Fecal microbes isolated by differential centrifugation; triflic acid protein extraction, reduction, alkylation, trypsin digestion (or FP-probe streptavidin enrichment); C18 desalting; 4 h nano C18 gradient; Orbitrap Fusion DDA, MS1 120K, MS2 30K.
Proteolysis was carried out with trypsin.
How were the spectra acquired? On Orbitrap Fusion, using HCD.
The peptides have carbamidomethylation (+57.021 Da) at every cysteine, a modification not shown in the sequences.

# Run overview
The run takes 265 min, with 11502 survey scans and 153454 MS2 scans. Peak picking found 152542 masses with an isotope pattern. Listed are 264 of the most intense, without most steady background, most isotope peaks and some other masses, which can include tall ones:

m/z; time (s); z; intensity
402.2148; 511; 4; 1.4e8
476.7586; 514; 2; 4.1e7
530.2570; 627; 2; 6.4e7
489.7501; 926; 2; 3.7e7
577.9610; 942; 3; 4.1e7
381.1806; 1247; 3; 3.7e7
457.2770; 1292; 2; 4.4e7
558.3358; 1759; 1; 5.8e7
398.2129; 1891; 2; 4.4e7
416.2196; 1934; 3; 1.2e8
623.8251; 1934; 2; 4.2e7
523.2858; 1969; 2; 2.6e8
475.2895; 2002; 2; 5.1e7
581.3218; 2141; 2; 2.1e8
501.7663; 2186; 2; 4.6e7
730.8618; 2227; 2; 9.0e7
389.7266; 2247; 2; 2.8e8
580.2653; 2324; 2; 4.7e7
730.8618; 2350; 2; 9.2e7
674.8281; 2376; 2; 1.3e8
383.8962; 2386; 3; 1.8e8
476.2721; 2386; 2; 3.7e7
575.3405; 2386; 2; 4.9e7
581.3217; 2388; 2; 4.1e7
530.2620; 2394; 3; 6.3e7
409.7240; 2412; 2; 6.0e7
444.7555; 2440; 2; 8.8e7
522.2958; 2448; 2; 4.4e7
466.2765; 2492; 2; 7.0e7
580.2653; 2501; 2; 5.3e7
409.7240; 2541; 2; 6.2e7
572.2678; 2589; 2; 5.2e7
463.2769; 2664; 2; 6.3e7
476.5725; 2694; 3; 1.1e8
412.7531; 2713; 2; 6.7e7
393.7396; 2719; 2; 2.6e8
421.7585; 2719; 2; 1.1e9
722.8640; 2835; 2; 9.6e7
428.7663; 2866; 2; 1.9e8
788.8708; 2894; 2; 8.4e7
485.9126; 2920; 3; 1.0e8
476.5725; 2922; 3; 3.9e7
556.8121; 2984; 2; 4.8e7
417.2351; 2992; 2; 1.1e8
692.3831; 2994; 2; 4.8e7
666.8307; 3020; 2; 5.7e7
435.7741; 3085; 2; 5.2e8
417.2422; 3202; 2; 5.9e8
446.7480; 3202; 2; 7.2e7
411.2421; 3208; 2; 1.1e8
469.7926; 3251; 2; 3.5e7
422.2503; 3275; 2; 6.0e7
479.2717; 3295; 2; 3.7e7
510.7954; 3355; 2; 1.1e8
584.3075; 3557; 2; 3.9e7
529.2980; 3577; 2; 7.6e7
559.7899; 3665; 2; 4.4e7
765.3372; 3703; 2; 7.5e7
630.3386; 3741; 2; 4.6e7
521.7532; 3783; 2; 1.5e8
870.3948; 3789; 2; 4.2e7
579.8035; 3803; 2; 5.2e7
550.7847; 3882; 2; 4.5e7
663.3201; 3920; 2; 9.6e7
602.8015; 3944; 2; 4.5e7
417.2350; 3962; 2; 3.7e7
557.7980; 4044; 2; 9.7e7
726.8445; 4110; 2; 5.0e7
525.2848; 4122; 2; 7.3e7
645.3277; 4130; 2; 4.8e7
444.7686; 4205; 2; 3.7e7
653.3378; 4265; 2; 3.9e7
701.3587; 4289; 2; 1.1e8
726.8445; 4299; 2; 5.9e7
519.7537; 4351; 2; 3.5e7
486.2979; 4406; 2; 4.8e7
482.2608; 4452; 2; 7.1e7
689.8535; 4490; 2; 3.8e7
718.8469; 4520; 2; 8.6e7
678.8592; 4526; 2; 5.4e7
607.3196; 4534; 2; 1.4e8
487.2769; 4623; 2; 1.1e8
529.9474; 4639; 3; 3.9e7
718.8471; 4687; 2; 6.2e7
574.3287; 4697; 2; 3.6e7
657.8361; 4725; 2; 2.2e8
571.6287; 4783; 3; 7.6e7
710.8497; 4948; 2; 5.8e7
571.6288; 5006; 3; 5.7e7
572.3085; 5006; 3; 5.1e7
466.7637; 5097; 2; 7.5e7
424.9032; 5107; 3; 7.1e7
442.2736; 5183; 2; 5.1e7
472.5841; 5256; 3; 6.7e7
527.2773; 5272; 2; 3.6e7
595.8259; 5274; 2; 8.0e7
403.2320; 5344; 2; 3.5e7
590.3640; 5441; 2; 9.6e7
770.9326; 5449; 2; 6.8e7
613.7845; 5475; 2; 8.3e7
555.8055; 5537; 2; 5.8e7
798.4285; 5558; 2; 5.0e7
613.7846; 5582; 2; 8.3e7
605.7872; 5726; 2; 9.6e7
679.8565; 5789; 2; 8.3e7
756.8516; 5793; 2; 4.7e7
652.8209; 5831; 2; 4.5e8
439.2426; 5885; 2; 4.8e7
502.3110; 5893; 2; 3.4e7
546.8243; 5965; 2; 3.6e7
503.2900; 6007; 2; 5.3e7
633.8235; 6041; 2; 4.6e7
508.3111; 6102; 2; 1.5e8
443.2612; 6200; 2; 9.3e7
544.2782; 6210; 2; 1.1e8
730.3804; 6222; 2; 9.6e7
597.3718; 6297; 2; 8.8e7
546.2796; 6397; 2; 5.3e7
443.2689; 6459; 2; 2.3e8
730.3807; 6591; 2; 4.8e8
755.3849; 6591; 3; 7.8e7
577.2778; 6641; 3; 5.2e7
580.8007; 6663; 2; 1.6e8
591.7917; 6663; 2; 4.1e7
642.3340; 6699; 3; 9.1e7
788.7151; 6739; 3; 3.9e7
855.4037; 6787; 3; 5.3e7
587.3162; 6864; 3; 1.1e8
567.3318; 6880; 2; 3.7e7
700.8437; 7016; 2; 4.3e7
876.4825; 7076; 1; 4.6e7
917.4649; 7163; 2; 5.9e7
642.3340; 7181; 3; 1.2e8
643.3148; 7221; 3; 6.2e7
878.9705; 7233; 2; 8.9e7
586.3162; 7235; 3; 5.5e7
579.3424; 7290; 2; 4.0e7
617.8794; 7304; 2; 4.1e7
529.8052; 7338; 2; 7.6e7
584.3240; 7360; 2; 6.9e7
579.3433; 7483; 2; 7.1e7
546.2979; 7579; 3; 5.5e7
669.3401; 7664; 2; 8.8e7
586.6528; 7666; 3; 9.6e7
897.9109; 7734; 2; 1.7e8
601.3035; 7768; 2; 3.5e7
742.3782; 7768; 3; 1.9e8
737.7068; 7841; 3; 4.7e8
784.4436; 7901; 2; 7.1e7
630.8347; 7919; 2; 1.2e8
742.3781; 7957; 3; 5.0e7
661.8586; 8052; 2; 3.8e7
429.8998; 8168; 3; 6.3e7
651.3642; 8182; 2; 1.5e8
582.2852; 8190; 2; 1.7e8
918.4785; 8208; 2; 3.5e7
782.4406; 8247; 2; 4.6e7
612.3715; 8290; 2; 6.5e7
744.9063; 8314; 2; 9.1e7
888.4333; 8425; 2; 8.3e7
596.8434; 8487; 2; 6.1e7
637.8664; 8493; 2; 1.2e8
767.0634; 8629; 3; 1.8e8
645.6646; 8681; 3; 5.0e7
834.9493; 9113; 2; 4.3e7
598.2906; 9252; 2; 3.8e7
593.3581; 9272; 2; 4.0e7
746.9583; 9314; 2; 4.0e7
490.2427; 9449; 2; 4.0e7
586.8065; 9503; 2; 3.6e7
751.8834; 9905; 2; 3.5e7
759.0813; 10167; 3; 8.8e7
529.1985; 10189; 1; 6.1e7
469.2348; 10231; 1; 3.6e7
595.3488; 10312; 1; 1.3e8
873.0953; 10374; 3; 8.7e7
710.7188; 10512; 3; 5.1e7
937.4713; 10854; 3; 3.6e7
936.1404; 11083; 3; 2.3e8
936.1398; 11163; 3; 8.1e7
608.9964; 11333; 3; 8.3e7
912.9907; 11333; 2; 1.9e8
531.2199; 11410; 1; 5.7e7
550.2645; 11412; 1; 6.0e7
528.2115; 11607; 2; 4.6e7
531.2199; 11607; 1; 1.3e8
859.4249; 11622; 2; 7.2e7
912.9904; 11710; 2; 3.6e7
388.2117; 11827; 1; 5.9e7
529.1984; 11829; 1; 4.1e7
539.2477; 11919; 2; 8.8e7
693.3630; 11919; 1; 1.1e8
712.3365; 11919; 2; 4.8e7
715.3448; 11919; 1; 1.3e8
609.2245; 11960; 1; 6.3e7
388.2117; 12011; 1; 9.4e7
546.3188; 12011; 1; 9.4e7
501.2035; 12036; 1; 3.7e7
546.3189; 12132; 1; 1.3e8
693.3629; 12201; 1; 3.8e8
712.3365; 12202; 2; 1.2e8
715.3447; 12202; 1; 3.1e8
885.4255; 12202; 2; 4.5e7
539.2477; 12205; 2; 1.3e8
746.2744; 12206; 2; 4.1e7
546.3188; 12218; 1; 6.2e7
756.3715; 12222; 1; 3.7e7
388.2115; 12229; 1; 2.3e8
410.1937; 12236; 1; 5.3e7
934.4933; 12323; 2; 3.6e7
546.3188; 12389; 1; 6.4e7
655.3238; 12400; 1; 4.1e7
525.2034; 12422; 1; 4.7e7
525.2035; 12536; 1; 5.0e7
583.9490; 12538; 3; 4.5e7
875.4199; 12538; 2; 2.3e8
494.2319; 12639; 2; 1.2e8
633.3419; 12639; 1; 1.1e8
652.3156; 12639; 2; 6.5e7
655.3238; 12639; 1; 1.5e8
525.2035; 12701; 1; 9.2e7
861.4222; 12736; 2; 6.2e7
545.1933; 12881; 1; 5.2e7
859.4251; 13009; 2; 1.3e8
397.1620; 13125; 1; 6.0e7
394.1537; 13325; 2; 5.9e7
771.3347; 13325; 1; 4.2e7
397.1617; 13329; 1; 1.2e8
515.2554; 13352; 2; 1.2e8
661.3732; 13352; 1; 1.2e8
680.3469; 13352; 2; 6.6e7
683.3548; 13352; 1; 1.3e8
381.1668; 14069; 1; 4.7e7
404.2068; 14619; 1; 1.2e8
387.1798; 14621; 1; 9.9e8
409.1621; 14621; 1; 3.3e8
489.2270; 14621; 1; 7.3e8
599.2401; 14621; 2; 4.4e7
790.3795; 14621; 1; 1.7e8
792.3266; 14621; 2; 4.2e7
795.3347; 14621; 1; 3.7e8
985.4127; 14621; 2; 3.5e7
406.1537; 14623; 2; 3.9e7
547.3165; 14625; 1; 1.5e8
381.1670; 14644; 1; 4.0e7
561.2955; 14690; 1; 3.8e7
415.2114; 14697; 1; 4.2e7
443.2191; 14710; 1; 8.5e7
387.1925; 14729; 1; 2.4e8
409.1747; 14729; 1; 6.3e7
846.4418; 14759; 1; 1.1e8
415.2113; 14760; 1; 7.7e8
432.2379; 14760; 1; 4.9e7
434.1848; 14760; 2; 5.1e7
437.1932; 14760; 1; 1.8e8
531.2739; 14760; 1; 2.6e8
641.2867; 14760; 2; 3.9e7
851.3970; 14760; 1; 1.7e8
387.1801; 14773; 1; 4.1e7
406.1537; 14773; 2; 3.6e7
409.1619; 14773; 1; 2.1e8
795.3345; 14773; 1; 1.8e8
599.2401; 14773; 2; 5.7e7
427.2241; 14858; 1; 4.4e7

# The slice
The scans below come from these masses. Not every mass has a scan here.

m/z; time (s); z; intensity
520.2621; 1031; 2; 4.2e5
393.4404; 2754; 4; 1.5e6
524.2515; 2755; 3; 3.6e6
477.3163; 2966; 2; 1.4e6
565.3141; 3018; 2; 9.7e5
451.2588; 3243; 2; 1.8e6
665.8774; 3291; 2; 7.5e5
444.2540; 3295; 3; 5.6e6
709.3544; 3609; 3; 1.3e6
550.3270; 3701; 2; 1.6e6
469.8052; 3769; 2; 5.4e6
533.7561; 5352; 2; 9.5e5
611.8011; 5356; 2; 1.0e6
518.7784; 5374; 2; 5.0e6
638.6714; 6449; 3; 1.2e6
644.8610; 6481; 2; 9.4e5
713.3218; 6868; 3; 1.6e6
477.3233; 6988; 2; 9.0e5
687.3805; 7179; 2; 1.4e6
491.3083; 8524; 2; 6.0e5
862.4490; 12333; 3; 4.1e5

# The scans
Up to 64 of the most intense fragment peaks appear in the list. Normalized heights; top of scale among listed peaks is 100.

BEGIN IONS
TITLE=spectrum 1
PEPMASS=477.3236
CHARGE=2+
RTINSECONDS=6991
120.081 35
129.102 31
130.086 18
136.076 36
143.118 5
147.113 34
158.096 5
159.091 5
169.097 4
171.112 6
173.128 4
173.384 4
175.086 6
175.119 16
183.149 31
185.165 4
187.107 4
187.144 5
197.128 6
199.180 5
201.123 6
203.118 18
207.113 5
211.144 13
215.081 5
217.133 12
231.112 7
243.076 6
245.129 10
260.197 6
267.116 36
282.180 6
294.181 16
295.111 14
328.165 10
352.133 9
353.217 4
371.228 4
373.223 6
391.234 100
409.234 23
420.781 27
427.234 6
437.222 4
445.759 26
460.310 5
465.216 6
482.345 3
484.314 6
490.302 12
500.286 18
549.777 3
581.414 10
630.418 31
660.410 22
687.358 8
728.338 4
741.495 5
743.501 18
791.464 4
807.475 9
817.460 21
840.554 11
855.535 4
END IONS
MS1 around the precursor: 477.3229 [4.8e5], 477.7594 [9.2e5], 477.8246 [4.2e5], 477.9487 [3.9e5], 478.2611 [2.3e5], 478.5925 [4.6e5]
Fragment ions:
y1+ +K	147.113
y2+ +I	260.197
y4+ +SI	460.310
y6+ +AV	630.418
y7+ +I	743.501
y8+ +P	840.554
y8++	420.781
b2+ +LP	211.144
y1-H2O+	129.102
y1-NH3+	130.086
a2+	183.149
int(PIA)	282.180
int(IAVS)	371.228
Best candidate: LPIAVSIIK (probable)

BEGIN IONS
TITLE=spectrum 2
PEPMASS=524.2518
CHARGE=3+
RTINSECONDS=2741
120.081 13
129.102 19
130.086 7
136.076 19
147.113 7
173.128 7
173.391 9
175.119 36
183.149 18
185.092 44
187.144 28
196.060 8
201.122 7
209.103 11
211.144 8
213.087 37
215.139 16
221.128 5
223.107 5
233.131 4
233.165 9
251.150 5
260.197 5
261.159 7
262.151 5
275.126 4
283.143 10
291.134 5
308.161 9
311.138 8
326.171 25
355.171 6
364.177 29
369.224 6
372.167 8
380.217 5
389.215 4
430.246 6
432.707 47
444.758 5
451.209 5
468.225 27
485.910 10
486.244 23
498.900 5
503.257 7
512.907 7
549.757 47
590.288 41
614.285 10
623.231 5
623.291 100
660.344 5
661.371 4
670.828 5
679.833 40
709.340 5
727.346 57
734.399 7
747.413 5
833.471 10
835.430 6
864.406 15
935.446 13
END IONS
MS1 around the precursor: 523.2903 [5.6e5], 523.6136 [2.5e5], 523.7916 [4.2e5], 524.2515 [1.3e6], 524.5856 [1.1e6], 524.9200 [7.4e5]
Fragment ions:
y1+ +R	175.119
y3+ +VD	389.215
y4+ +N	503.257
y8+	935.446
y8++	468.225
y9++ +Y	549.757
y10++ +F	623.291
y11++ +L	679.833
y12+++ +P	485.910
b2+ +DP	213.087
b3+ +L	326.171
y10-H2O++	614.285
y11-H2O++	670.828
b3-H2O+	308.161
a2+	185.092
int(PL-CO)	183.149
int(HA)	209.103
int(PL)	211.144
int(LF-CO)	233.165
int(LF)	261.159
int(HH)	275.126
int(FY-CO)	283.143
int(FY)	311.138
Imm-F	120.081
Imm-Y	136.076
Best candidate: DPLFYSHHANVDR (secure)

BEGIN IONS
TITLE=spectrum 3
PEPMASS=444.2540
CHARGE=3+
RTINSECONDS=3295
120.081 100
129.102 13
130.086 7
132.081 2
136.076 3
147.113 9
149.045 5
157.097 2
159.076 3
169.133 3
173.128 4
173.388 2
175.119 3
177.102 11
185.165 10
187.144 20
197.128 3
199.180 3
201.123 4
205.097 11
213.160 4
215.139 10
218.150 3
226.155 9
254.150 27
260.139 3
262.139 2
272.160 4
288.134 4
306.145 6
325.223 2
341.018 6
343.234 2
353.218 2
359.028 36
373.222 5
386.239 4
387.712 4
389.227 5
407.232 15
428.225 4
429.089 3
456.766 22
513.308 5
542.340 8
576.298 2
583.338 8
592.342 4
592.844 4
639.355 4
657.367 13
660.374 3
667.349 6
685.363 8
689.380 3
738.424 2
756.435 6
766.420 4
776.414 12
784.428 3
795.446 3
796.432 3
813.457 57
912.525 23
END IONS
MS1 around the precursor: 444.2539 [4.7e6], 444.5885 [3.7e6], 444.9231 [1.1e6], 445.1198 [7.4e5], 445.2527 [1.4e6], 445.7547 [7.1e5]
Fragment ions:
y1+ +K	147.113
y2+ +A	218.150
y4+ +PA	386.239
y5+ +R	542.340
y6+ +D	657.367
y7+ +V	756.435
y8+ +G	813.457
y8++	407.232
y9+ +V	912.525
y9++	456.766
y10++ +L	513.308
y12++ +GT	592.342
b2+ +FG	205.097
b3+ +T	306.145
y1-H2O+	129.102
y1-NH3+	130.086
y2-NH3+	201.123
y3-NH3+	272.160
y6-H2O+	639.355
y7-H2O+	738.424
y8-H2O+	795.446
y8-NH3+	796.432
y12-H2O++	583.338
b3-H2O+	288.134
a2+	177.102
int(VG)	157.097
int(GT)	159.076
int(LV-CO)	185.165
int(TL-CO)	187.144
int(TL-H2O)	197.128
int(LV)	213.160
int(TL)	215.139
int(GVDR)	428.225
Imm-F	120.081
y12++ isotope	592.844
Best candidate: FGTLVGVDRPAAK (secure)

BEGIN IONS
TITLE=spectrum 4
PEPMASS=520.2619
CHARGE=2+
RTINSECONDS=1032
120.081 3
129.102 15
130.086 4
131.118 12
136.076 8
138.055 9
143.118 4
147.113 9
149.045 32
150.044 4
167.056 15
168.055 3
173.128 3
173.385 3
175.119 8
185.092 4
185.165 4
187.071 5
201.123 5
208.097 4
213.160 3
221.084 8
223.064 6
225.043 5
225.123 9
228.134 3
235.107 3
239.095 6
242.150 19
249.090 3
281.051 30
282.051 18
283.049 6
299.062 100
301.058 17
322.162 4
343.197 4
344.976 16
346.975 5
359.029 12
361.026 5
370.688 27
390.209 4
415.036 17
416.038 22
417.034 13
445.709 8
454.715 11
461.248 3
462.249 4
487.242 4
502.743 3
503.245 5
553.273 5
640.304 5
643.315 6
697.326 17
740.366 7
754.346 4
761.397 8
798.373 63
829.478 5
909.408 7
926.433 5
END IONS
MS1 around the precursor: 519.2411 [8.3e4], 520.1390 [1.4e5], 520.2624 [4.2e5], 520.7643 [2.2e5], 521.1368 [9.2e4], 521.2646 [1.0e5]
Fragment ions:
y1+ +R	175.119
y3+ +TN	390.209
y4+ +Y	553.273
y5+ +S	640.304
y6+ +G	697.326
y7+ +T	798.373
y8+ +Q	926.433
b2+ +IQ	242.150
b3+ +T	343.197
y8-NH3+	909.408
y8-H2O++	454.715
b2-NH3+	225.123
Imm-Y	136.076
Best candidate: IQTGSYTNR (secure)

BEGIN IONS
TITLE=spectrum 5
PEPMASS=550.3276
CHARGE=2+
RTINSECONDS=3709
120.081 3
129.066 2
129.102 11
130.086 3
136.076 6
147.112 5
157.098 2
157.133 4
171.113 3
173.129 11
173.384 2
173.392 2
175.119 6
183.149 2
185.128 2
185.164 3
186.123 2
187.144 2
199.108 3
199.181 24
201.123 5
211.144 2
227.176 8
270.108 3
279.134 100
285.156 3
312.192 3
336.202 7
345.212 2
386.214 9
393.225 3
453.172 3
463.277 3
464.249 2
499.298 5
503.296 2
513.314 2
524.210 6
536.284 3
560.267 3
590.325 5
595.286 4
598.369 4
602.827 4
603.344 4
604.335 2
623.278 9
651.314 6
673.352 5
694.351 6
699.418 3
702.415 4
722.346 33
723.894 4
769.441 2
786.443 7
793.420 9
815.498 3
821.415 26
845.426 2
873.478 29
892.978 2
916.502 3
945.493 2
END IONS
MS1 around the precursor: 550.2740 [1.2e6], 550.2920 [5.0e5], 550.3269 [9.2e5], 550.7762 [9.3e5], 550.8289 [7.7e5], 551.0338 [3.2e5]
Fragment ions:
y1+ +R	175.119
y3+ +PN	386.214
y4+ +I	499.298
y5+ +V	598.369
y6+ +T	699.418
y7+ +S	786.443
y8+ +S	873.478
b2+ +LI	227.176
a2+	199.181
Best candidate: LISSTVIPNR (secure)

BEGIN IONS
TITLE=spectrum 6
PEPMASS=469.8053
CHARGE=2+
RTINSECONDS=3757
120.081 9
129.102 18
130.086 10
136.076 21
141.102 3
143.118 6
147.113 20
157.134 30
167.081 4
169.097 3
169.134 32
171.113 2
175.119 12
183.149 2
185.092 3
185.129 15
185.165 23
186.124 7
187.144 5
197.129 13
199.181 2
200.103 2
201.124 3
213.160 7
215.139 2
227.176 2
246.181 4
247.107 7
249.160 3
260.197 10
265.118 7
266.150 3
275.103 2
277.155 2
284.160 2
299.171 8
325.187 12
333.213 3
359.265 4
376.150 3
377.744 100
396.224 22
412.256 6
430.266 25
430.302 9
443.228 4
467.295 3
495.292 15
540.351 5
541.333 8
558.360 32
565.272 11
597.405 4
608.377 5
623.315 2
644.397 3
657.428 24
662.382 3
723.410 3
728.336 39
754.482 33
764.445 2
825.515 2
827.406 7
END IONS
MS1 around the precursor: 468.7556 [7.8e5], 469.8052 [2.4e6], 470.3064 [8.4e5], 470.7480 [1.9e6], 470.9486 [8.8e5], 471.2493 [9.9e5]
Fragment ions:
y1+ +K	147.113
y2+ +L	260.197
y3+ +V	359.265
y4+ +A	430.302
y5+ +Q	558.360
y6+ +V	657.428
y7+ +P	754.482
y7++	377.744
y8+ +A	825.515
b2+ +LA	185.129
y1-H2O+	129.102
y1-NH3+	130.086
y5-NH3+	541.333
b7-NH3+	662.382
a2+	157.134
int(AP-CO)	141.102
int(AV-CO)	143.118
int(AP)	169.097
int(PV-CO)	169.134
int(AV)	171.113
int(VL-CO)	185.165
int(PV)	197.129
int(QA)	200.103
int(VL)	213.160
int(VQA)	299.171
int(PVQ)	325.187
int(APVQ)	396.224
int(QAVL)	412.256
int(PVQAV)	495.292
int(PVQAVL)	608.377
Best candidate: LAPVQAVLK (secure)

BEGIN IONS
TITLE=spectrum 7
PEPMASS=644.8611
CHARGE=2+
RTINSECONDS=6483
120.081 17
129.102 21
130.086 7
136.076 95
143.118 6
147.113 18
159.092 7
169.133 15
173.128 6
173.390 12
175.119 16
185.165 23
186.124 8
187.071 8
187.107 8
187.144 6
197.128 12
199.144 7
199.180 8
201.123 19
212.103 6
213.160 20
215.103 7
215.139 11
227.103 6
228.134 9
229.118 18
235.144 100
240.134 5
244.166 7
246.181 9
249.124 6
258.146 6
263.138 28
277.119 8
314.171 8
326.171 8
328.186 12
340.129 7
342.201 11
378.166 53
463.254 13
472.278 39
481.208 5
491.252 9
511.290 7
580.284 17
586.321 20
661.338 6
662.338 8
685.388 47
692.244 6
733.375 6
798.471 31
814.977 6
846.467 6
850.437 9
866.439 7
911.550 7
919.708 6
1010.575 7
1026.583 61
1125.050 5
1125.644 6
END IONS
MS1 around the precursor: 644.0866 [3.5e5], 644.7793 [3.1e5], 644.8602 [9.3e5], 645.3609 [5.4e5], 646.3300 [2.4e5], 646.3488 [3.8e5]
Fragment ions:
y1+ +K	147.113
y2+ +V	246.181
y4+ +PE	472.278
y5+ +N	586.321
y6+ +V	685.388
y7+ +I	798.471
y8+ +L	911.550
y9+ +D	1026.583
y10+ +V	1125.644
b2+ +YV	263.138
b3+ +D	378.166
b4+ +L	491.252
y1-H2O+	129.102
y1-NH3+	130.086
a2+	235.144
a4+	463.254
int(IV-CO)	185.165
int(VD-CO)	187.107
int(DL-CO)	201.123
int(NP)	212.103
int(IV)	213.160
int(VD)	215.103
int(PE)	227.103
int(DL)	229.118
int(PEV)	326.171
int(VDL)	328.186
int(DLI)	342.201
Imm-Y	136.076
Best candidate: YVDLIVNPEVK (secure)

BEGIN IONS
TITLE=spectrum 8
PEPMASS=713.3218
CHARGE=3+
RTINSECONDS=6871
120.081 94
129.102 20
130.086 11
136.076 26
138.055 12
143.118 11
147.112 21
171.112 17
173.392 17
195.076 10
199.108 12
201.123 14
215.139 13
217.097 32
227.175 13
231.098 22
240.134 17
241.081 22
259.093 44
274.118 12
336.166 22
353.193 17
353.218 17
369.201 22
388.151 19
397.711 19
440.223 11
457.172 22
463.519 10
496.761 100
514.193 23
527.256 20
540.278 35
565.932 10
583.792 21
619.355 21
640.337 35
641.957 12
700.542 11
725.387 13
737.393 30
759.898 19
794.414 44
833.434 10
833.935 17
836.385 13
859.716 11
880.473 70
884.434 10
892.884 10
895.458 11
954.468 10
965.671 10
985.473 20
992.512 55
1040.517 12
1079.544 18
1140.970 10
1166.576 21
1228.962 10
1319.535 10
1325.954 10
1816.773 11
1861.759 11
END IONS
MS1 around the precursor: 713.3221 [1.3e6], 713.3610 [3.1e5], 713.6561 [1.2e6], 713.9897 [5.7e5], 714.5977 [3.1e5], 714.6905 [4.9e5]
Fragment ions: none
Best candidate: unidentified

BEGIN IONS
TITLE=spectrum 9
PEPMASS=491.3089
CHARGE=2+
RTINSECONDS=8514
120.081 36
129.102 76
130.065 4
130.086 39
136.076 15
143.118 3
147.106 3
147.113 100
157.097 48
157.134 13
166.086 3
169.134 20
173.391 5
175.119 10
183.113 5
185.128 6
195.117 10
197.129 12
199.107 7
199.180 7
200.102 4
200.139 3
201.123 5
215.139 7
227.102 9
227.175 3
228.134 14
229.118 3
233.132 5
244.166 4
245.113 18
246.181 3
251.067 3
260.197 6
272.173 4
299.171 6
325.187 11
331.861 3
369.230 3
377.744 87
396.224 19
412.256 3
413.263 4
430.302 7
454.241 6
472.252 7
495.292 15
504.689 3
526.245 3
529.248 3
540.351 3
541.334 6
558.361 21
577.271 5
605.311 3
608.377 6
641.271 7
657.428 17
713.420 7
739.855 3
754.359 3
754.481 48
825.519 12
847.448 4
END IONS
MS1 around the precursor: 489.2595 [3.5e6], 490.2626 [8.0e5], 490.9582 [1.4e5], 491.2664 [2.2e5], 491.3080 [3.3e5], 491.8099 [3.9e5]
Against scan 6, this peptide measures about 43.01 Da heavier. Shared peaks include scan 6's y1+, y2+, y4+, y5+, y6+, y7+, y7++ and y8+. Shifted by that mass: scan 6's b2+ to 228.134.
Fragment ions:
y1+ +K	147.113
y2+ +L	260.197
y4+ +AV	430.302
y5+ +Q	558.361
y6+ +V	657.428
y7+ +P	754.481
y7++	377.744
y8+ +A	825.519
y8++	413.263
b1+ +[Carbamyl]-L	157.097
b2+ +A	228.134
b3+ +P	325.187
y1-NH3+	130.086
y5-NH3+	541.334
y7-NH3++	369.230
a1+	129.102
a2+	200.139
int(PV-CO)	169.134
int(PV)	197.129
int(QA)	200.102
int(VQA)	299.171
int(APVQ)	396.224
int(QAVL)	412.256
int(PVQAV)	495.292
int(PVQAVL)	608.377
Best candidate: [Carbamyl]-LAPVQAVLK (probable)

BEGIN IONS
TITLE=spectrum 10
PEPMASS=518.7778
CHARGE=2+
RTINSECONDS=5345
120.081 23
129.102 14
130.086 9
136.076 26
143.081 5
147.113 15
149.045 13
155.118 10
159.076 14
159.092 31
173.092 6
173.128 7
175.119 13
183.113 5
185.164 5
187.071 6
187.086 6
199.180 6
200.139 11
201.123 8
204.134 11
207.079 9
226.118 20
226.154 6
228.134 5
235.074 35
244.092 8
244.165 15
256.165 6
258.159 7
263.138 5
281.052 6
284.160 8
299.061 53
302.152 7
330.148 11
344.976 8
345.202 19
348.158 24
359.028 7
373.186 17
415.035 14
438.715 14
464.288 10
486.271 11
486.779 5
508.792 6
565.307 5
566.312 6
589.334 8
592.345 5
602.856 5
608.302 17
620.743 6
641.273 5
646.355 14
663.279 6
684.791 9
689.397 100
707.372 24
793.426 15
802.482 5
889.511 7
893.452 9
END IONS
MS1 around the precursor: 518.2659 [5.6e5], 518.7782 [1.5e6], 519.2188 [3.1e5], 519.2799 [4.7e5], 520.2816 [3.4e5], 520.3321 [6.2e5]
Fragment ions:
y1+ +K	147.113
y2+ +G	204.134
y4+ +FL	464.288
y5+ +Q	592.345
y6+ +P	689.397
y6++	345.202
y7+ +I	802.482
y8+ +S	889.511
b2+ +M[Oxidation]S	235.074
b3+ +I	348.158
y1-H2O+	129.102
y1-NH3+	130.086
b3-CH4SO+	284.160
b3-H2O+	330.148
a2+	207.079
prec-CH4SO++	486.779
int(PQF)	373.186
int(IPQF)	486.271
Imm-F	120.081
Best candidate: M[Oxidation]SIPQFLGK (secure)

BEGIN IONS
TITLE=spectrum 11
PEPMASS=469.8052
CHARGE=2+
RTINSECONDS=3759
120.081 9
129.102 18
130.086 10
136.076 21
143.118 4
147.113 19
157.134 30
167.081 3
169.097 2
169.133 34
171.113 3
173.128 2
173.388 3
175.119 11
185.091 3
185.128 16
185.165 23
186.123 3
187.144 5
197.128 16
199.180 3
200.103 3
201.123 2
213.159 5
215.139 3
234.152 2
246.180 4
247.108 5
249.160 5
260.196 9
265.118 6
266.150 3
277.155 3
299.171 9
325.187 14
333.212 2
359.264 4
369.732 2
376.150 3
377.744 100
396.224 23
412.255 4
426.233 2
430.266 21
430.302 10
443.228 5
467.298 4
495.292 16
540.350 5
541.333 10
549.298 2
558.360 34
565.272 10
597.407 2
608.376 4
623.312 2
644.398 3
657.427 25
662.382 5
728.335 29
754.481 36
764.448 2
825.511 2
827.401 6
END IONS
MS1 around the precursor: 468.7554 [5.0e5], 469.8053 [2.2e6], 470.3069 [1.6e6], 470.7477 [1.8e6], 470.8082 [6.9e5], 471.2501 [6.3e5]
Same precursor as scan 6 and at about the same time. Shared peaks include that scan's y2+, y3+, y4+, y5+, y6+, y7+, y7++ and y8+.
Fragment ions:
y1+ +K	147.113
y2+ +L	260.196
y3+ +V	359.264
y4+ +A	430.302
y5+ +Q	558.360
y6+ +V	657.427
y7+ +P	754.481
y7++	377.744
y8+ +A	825.511
b2+ +LA	185.128
y1-H2O+	129.102
y1-NH3+	130.086
y5-NH3+	541.333
b7-NH3+	662.382
a2+	157.134
int(AV-CO)	143.118
int(AP)	169.097
int(PV-CO)	169.133
int(AV)	171.113
int(VL-CO)	185.165
int(PV)	197.128
int(QA)	200.103
int(VL)	213.159
int(VQA)	299.171
int(PVQ)	325.187
int(APVQ)	396.224
int(QAVL)	412.255
int(PVQAV)	495.292
int(PVQAVL)	608.376
Best candidate: LAPVQAVLK (secure)

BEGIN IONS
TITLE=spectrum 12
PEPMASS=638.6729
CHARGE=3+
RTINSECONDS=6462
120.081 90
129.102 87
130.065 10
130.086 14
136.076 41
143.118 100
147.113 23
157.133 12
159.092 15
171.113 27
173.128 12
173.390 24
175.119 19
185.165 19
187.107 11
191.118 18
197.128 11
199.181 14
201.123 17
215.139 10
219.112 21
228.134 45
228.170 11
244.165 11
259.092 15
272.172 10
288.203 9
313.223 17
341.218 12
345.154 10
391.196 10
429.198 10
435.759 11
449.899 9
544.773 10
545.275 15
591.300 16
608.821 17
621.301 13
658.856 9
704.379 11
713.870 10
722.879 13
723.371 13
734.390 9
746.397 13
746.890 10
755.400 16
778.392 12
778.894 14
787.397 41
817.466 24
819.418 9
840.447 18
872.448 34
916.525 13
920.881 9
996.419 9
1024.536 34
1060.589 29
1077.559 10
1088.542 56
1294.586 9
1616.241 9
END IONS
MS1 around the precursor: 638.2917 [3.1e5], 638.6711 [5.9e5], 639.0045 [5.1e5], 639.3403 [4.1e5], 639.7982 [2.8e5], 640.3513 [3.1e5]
Fragment ions:
y1+ +R	175.119
y5+	621.301
y6+ +I	734.390
y9+ +PEQ	1088.542
y9++	544.773
y10++ +K	608.821
y12++ +EV	722.879
y13++ +E	787.397
y15++ +GI	872.448
b2+ +GL	171.113
b3+ +G	228.134
b4+ +I	341.218
y9-CH4SO+	1024.536
y12-H2O++	713.870
y13-CH4SO++	755.400
y13-H2O++	778.392
y15-CH4SO++	840.447
a2+	143.118
a4+	313.223
int(GIEE)	429.198
y13-H2O++ isotope	778.894
Best candidate: GLGIEEVKPEQIM[Oxidation]EVAR (secure)

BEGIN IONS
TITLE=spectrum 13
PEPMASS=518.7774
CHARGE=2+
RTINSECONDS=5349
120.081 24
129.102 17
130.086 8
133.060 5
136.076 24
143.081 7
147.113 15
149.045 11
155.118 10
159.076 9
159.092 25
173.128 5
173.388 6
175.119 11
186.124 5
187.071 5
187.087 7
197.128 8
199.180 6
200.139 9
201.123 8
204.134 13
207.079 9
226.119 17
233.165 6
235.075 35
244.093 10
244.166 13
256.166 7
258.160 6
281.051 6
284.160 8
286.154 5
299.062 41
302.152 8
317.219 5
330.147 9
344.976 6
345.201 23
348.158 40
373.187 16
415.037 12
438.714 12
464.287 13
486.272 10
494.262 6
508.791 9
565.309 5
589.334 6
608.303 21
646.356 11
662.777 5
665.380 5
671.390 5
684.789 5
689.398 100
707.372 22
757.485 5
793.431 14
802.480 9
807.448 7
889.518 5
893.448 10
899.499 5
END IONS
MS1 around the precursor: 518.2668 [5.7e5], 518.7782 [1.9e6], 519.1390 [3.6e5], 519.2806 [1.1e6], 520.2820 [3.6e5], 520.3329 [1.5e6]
Same precursor as scan 10 and at about the same time. The peaks in common include scan 10's b3+, y1+, y2+, y4+, y6+, y6++, y7+ and y8+.
Fragment ions:
y1+ +K	147.113
y2+ +G	204.134
y3+ +L	317.219
y4+ +F	464.287
y6+ +PQ	689.398
y6++	345.201
y7+ +I	802.480
y8+ +S	889.518
b2+ +M[Oxidation]S	235.075
b3+ +I	348.158
y1-H2O+	129.102
y1-NH3+	130.086
y2-H2O+	186.124
b3-CH4SO+	284.160
b3-H2O+	330.147
a2+	207.079
int(PQF)	373.187
int(IPQF)	486.272
Imm-F	120.081
Best candidate: M[Oxidation]SIPQFLGK (secure)

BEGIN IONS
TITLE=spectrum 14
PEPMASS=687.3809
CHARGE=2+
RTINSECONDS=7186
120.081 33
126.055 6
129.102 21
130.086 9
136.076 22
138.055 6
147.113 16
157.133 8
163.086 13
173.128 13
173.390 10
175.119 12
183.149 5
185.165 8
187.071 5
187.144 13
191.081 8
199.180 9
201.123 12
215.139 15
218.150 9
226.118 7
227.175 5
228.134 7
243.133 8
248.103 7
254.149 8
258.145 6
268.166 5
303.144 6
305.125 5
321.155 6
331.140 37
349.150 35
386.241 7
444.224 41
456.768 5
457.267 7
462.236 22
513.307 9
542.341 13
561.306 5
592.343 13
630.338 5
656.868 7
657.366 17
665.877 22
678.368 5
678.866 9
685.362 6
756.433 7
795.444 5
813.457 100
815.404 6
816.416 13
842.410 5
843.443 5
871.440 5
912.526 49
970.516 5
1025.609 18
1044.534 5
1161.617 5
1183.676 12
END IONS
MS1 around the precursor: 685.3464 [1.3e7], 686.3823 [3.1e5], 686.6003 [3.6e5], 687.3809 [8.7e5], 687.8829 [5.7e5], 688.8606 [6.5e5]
Against scan 3, this peptide measures about 43.01 Da heavier. Recurring here: that scan's y5+, y6+, y7+, y8+, y9+, y9++, y10++ and y12++. Shifted by that mass: that scan's b2+ to 248.103, b3+ to 349.150.
Fragment ions:
y1+ +K	147.113
y2+ +A	218.150
y4+ +PA	386.241
y5+ +R	542.341
y6+ +D	657.366
y7+ +V	756.433
y8+ +G	813.457
y9+ +V	912.526
y9++	456.768
y10+ +L	1025.609
y10++	513.307
y12+ +GT	1183.676
y12++	592.343
b1+ +[Carbamyl]-F	191.081
b2+ +G	248.103
b3+ +T	349.150
b4+ +L	462.236
b5+ +V	561.306
y1-H2O+	129.102
y1-NH3+	130.086
y2-NH3+	201.123
y8-H2O+	795.444
b3-H2O+	331.140
b4-H2O+	444.224
b9-H2O+	970.516
a1+	163.086
a3+	321.155
prec-H2O++	678.368
prec-NH3++	678.866
int(TL-CO)	187.144
int(TL)	215.139
Imm-F	120.081
Best candidate: [Carbamyl]-FGTLVGVDRPAAK (probable)

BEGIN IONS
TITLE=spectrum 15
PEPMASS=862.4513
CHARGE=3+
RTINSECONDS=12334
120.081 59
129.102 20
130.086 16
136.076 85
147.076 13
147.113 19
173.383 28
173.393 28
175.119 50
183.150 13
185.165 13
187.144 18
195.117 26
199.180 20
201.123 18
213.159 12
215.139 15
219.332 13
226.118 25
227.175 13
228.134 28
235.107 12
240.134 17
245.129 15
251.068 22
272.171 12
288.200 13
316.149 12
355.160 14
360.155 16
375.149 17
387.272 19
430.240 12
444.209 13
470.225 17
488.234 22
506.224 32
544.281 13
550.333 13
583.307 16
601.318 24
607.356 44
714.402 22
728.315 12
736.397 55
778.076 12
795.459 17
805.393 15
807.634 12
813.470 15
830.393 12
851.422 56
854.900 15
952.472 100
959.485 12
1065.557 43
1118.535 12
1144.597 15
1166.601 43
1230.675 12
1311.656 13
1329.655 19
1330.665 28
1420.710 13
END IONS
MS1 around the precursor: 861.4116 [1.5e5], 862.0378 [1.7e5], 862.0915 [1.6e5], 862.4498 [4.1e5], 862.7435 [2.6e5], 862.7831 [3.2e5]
Fragment ions:
y1+ +R	175.119
y2+ +I	288.200
y3+ +V	387.272
y4+ +Y	550.333
y5+ +G	607.356
y6+ +E	736.397
y7+ +D	851.422
y8+ +T	952.472
y9+ +L	1065.557
y10+ +T	1166.601
y11+ +Y	1329.655
b4+	375.149
b5+ +L	488.234
b6+ +L	601.318
b7+ +L	714.402
b8+ +V	813.470
y11-H2O+	1311.656
b5-H2O+	470.225
b6-H2O+	583.307
b8-H2O+	795.459
int(LV-CO)	185.165
int(TL-CO)	187.144
int(LL-CO)	199.180
int(LV)	213.159
int(TL)	215.139
int(LL)	227.175
int(VQ)	228.134
int(SDL)	316.149
int(QSDL)	444.209
Imm-Y	136.076
y11+ isotope	1330.665
Best candidate: ATSDLLLVQSDLYTLTDEGYVIR (secure)

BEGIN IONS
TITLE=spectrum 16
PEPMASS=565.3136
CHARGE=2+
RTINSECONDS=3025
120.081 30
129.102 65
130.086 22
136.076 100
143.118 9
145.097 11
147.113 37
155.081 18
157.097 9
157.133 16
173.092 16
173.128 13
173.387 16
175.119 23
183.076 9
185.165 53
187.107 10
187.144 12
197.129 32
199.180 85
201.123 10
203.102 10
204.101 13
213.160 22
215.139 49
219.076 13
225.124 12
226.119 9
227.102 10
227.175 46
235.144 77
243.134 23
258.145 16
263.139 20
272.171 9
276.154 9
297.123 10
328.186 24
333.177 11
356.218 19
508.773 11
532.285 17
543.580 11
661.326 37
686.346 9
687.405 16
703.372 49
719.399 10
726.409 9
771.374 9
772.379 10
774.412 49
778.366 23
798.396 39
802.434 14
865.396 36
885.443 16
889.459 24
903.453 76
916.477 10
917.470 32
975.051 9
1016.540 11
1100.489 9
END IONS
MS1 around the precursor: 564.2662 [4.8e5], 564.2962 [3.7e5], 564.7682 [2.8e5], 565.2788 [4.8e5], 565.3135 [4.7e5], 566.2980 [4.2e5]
Fragment ions:
y1+ +R	175.119
y4+ +QQT	532.285
y5+ +E	661.326
y6+ +I	774.412
y7+ +E	903.453
y8+ +L	1016.540
y8++	508.773
b2+ +IL	227.175
b3+ +E	356.218
b6+ +IEQ	726.409
y7-H2O+	885.443
a2+	199.180
Best candidate: ILEIEQQTR (secure)

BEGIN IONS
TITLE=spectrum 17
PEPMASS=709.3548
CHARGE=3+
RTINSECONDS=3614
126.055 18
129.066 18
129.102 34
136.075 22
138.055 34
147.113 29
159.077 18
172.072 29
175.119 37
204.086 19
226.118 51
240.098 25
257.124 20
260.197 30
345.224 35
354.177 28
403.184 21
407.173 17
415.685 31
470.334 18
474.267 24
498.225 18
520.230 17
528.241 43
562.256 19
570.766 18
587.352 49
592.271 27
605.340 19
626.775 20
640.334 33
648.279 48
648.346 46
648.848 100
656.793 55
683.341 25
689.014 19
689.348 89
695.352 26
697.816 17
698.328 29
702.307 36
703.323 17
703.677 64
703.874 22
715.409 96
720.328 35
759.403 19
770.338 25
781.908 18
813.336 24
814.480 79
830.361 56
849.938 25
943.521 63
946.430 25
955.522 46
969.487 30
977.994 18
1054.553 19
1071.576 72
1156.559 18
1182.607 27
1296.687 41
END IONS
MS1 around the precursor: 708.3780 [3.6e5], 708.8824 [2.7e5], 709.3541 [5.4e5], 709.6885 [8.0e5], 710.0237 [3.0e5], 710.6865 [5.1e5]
Fragment ions: none
Best candidate: unidentified

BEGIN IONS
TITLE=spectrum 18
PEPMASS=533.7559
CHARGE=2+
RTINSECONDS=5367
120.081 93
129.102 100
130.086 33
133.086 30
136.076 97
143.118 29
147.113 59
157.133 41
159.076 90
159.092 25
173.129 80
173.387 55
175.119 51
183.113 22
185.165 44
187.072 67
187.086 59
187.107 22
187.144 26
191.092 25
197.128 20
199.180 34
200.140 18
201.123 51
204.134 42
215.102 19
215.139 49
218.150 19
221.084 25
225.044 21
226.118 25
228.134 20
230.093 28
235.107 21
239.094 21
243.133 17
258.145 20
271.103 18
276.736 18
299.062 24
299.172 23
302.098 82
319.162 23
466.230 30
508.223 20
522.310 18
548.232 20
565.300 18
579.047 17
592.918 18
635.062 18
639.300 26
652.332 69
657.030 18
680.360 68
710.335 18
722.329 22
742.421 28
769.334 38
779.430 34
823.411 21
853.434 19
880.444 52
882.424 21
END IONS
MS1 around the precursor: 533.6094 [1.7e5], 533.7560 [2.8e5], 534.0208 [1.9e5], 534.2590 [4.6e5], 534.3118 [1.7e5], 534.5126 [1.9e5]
Fragment ions:
y1+ +K	147.113
y2+ +G	204.134
y3+ +D	319.162
y4+ +F	466.230
y5+ +V	565.300
y6+ +S	652.332
y8+ +DL	880.444
b2+ +DA	187.072
b3+ +D	302.098
y1-H2O+	129.102
y1-NH3+	130.086
y2-NH3+	187.107
a2+	159.076
Imm-F	120.081
Best candidate: DADLSVFDGK (secure)

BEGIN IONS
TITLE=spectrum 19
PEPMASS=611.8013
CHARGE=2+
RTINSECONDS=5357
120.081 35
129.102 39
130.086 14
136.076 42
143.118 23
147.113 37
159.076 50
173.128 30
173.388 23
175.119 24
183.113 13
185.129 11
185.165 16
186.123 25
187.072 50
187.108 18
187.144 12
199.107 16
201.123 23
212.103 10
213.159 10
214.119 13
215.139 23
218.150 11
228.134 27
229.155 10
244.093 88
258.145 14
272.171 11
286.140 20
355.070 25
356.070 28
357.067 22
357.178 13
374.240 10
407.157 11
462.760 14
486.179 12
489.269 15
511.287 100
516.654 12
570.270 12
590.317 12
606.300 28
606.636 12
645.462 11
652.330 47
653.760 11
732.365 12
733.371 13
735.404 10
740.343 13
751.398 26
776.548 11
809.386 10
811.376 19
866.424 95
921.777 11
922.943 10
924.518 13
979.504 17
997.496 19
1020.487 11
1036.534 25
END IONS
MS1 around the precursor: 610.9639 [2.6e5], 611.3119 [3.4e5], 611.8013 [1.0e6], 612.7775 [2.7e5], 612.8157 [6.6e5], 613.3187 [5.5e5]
Fragment ions:
y1+ +K	147.113
y3+ +QV	374.240
y4+ +N[Deamidated]	489.269
y5+ +Y	652.330
y6+ +V	751.398
y7+ +D	866.424
y8+ +L	979.504
y9+ +G	1036.534
b2+ +DA	187.072
b3+ +G	244.093
b4+ +L	357.178
y1-H2O+	129.102
y1-NH3+	130.086
y2-NH3+	229.155
a2+	159.076
int(GLD)	286.140
int(YN[Deamidated]Q)	407.157
Imm-Y	136.076
Best candidate: DAGLDVYN[Deamidated]QVK (secure)

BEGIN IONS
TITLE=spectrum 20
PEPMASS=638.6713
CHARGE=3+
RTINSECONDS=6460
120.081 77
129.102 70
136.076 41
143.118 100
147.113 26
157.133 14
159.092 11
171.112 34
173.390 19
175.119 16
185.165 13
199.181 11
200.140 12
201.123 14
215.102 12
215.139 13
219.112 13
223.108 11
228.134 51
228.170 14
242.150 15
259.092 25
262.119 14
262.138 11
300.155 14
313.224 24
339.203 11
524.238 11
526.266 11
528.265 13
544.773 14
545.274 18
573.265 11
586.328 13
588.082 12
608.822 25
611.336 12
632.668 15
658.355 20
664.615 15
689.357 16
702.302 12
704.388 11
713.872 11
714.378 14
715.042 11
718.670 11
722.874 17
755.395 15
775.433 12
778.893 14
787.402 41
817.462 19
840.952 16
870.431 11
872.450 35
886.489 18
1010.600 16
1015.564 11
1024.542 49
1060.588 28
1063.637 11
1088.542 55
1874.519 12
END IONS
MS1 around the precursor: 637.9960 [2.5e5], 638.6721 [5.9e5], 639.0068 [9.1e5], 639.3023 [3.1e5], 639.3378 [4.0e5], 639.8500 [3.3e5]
The same precursor as scan 12 and at about the same time. Recurring here: that scan's b3+, y1+, y9+, y9++, y10++, y12++, y13++ and y15++.
Fragment ions:
y1+ +R	175.119
y9+	1088.542
y9++	544.773
y10++ +K	608.822
y11++ +V	658.355
y12++ +E	722.874
y13++ +E	787.402
y15++ +GI	872.450
b2+ +GL	171.112
b3+ +G	228.134
y9-CH4SO+	1024.542
y12-H2O++	713.872
y13-CH4SO++	755.395
y13-NH3++	778.893
a2+	143.118
a3+	200.140
prec-H2O+++	632.668
int(GIE)	300.155
y9++ isotope	545.274
y12-H2O++ isotope	714.378
Best candidate: GLGIEEVKPEQIM[Oxidation]EVAR (secure)

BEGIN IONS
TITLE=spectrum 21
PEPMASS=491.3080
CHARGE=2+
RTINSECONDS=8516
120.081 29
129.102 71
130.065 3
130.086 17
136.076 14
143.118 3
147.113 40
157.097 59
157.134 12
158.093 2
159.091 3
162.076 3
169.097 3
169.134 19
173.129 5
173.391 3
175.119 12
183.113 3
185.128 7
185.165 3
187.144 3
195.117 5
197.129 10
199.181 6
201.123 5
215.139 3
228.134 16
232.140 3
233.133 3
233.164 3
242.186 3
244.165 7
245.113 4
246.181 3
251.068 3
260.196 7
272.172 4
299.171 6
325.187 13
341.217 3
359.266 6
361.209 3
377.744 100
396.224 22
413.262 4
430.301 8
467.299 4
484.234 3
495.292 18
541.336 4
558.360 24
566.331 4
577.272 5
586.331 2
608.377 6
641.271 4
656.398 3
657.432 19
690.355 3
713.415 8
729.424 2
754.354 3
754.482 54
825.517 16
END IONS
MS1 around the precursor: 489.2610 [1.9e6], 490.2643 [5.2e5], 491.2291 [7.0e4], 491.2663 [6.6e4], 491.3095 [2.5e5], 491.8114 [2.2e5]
The same precursor as scan 9 and at about the same time. Shared peaks include that scan's y2+, y4+, y5+, y6+, y7+, y7++, y8+ and y8++.
Fragment ions:
y1+ +K	147.113
y2+ +L	260.196
y3+ +V	359.266
y4+ +A	430.301
y5+ +Q	558.360
y6+ +V	657.432
y7+ +P	754.482
y7++	377.744
y8+ +A	825.517
y8++	413.262
b1+ +[Carbamyl]-L	157.097
b2+ +A	228.134
b3+ +P	325.187
y1-NH3+	130.086
y2-H2O+	242.186
y5-NH3+	541.336
a1+	129.102
int(AP)	169.097
int(PV-CO)	169.134
int(PV)	197.129
int(VQA)	299.171
int(APVQ)	396.224
int(PVQAV)	495.292
int(PVQAVL)	608.377
Best candidate: [Carbamyl]-LAPVQAVLK (probable)

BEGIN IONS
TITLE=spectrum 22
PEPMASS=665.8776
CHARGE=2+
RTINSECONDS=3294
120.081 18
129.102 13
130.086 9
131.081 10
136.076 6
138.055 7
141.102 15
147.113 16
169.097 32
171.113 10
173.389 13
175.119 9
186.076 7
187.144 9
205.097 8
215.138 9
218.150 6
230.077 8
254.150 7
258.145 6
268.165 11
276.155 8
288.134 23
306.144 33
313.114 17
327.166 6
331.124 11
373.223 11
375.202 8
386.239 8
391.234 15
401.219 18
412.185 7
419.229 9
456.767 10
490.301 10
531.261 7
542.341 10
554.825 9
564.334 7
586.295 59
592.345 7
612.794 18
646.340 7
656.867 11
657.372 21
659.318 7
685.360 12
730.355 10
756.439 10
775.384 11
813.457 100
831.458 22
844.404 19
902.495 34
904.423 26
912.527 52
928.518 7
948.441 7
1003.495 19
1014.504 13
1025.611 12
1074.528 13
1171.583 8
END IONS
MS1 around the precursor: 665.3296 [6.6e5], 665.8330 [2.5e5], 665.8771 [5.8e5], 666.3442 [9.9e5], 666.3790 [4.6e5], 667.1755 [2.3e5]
Same neutral mass as scan 3, in a different charge state and at about the same time. Recurring here: that scan's y4+, y5+, y6+, y7+, y8+, y9+, y9++ and y12++.
Fragment ions:
y1+ +K	147.113
y2+ +A	218.150
y4+ +PA	386.239
y5+ +R	542.341
y6+ +D	657.372
y7+ +V	756.439
y8+ +G	813.457
y9+ +V	912.527
y9++	456.767
y10+ +L	1025.611
y12++ +GT	592.345
b2+ +FG	205.097
b3+ +T	306.144
b4+ +L	419.229
y1-H2O+	129.102
y1-NH3+	130.086
y11-H2O++	554.825
b3-H2O+	288.134
b4-H2O+	401.219
a4+	391.234
prec-H2O++	656.867
int(PA-CO)	141.102
int(PA)	169.097
int(TL-CO)	187.144
int(TL)	215.138
Imm-F	120.081
Best candidate: FGTLVGVDRPAAK (secure)

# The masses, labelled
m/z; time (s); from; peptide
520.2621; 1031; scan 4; IQTGSYTNR
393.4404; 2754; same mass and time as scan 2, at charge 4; DPLFYSHHANVDR
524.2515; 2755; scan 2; DPLFYSHHANVDR
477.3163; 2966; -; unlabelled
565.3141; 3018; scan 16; ILEIEQQTR
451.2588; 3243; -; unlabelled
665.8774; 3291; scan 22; FGTLVGVDRPAAK
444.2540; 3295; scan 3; FGTLVGVDRPAAK
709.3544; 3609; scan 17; unlabelled
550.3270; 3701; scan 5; LISSTVIPNR
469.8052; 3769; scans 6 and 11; LAPVQAVLK
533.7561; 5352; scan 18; DADLSVFDGK
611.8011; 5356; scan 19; DAGLDVYN[Deamidated]QVK
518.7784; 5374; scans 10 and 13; M[Oxidation]SIPQFLGK
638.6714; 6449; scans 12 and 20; GLGIEEVKPEQIM[Oxidation]EVAR
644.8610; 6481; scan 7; YVDLIVNPEVK
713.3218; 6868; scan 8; unlabelled
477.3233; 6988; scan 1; LPIAVSIIK
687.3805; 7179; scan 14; [Carbamyl]-FGTLVGVDRPAAK
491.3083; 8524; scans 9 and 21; [Carbamyl]-LAPVQAVLK
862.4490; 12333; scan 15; ATSDLLLVQSDLYTLTDEGYVIR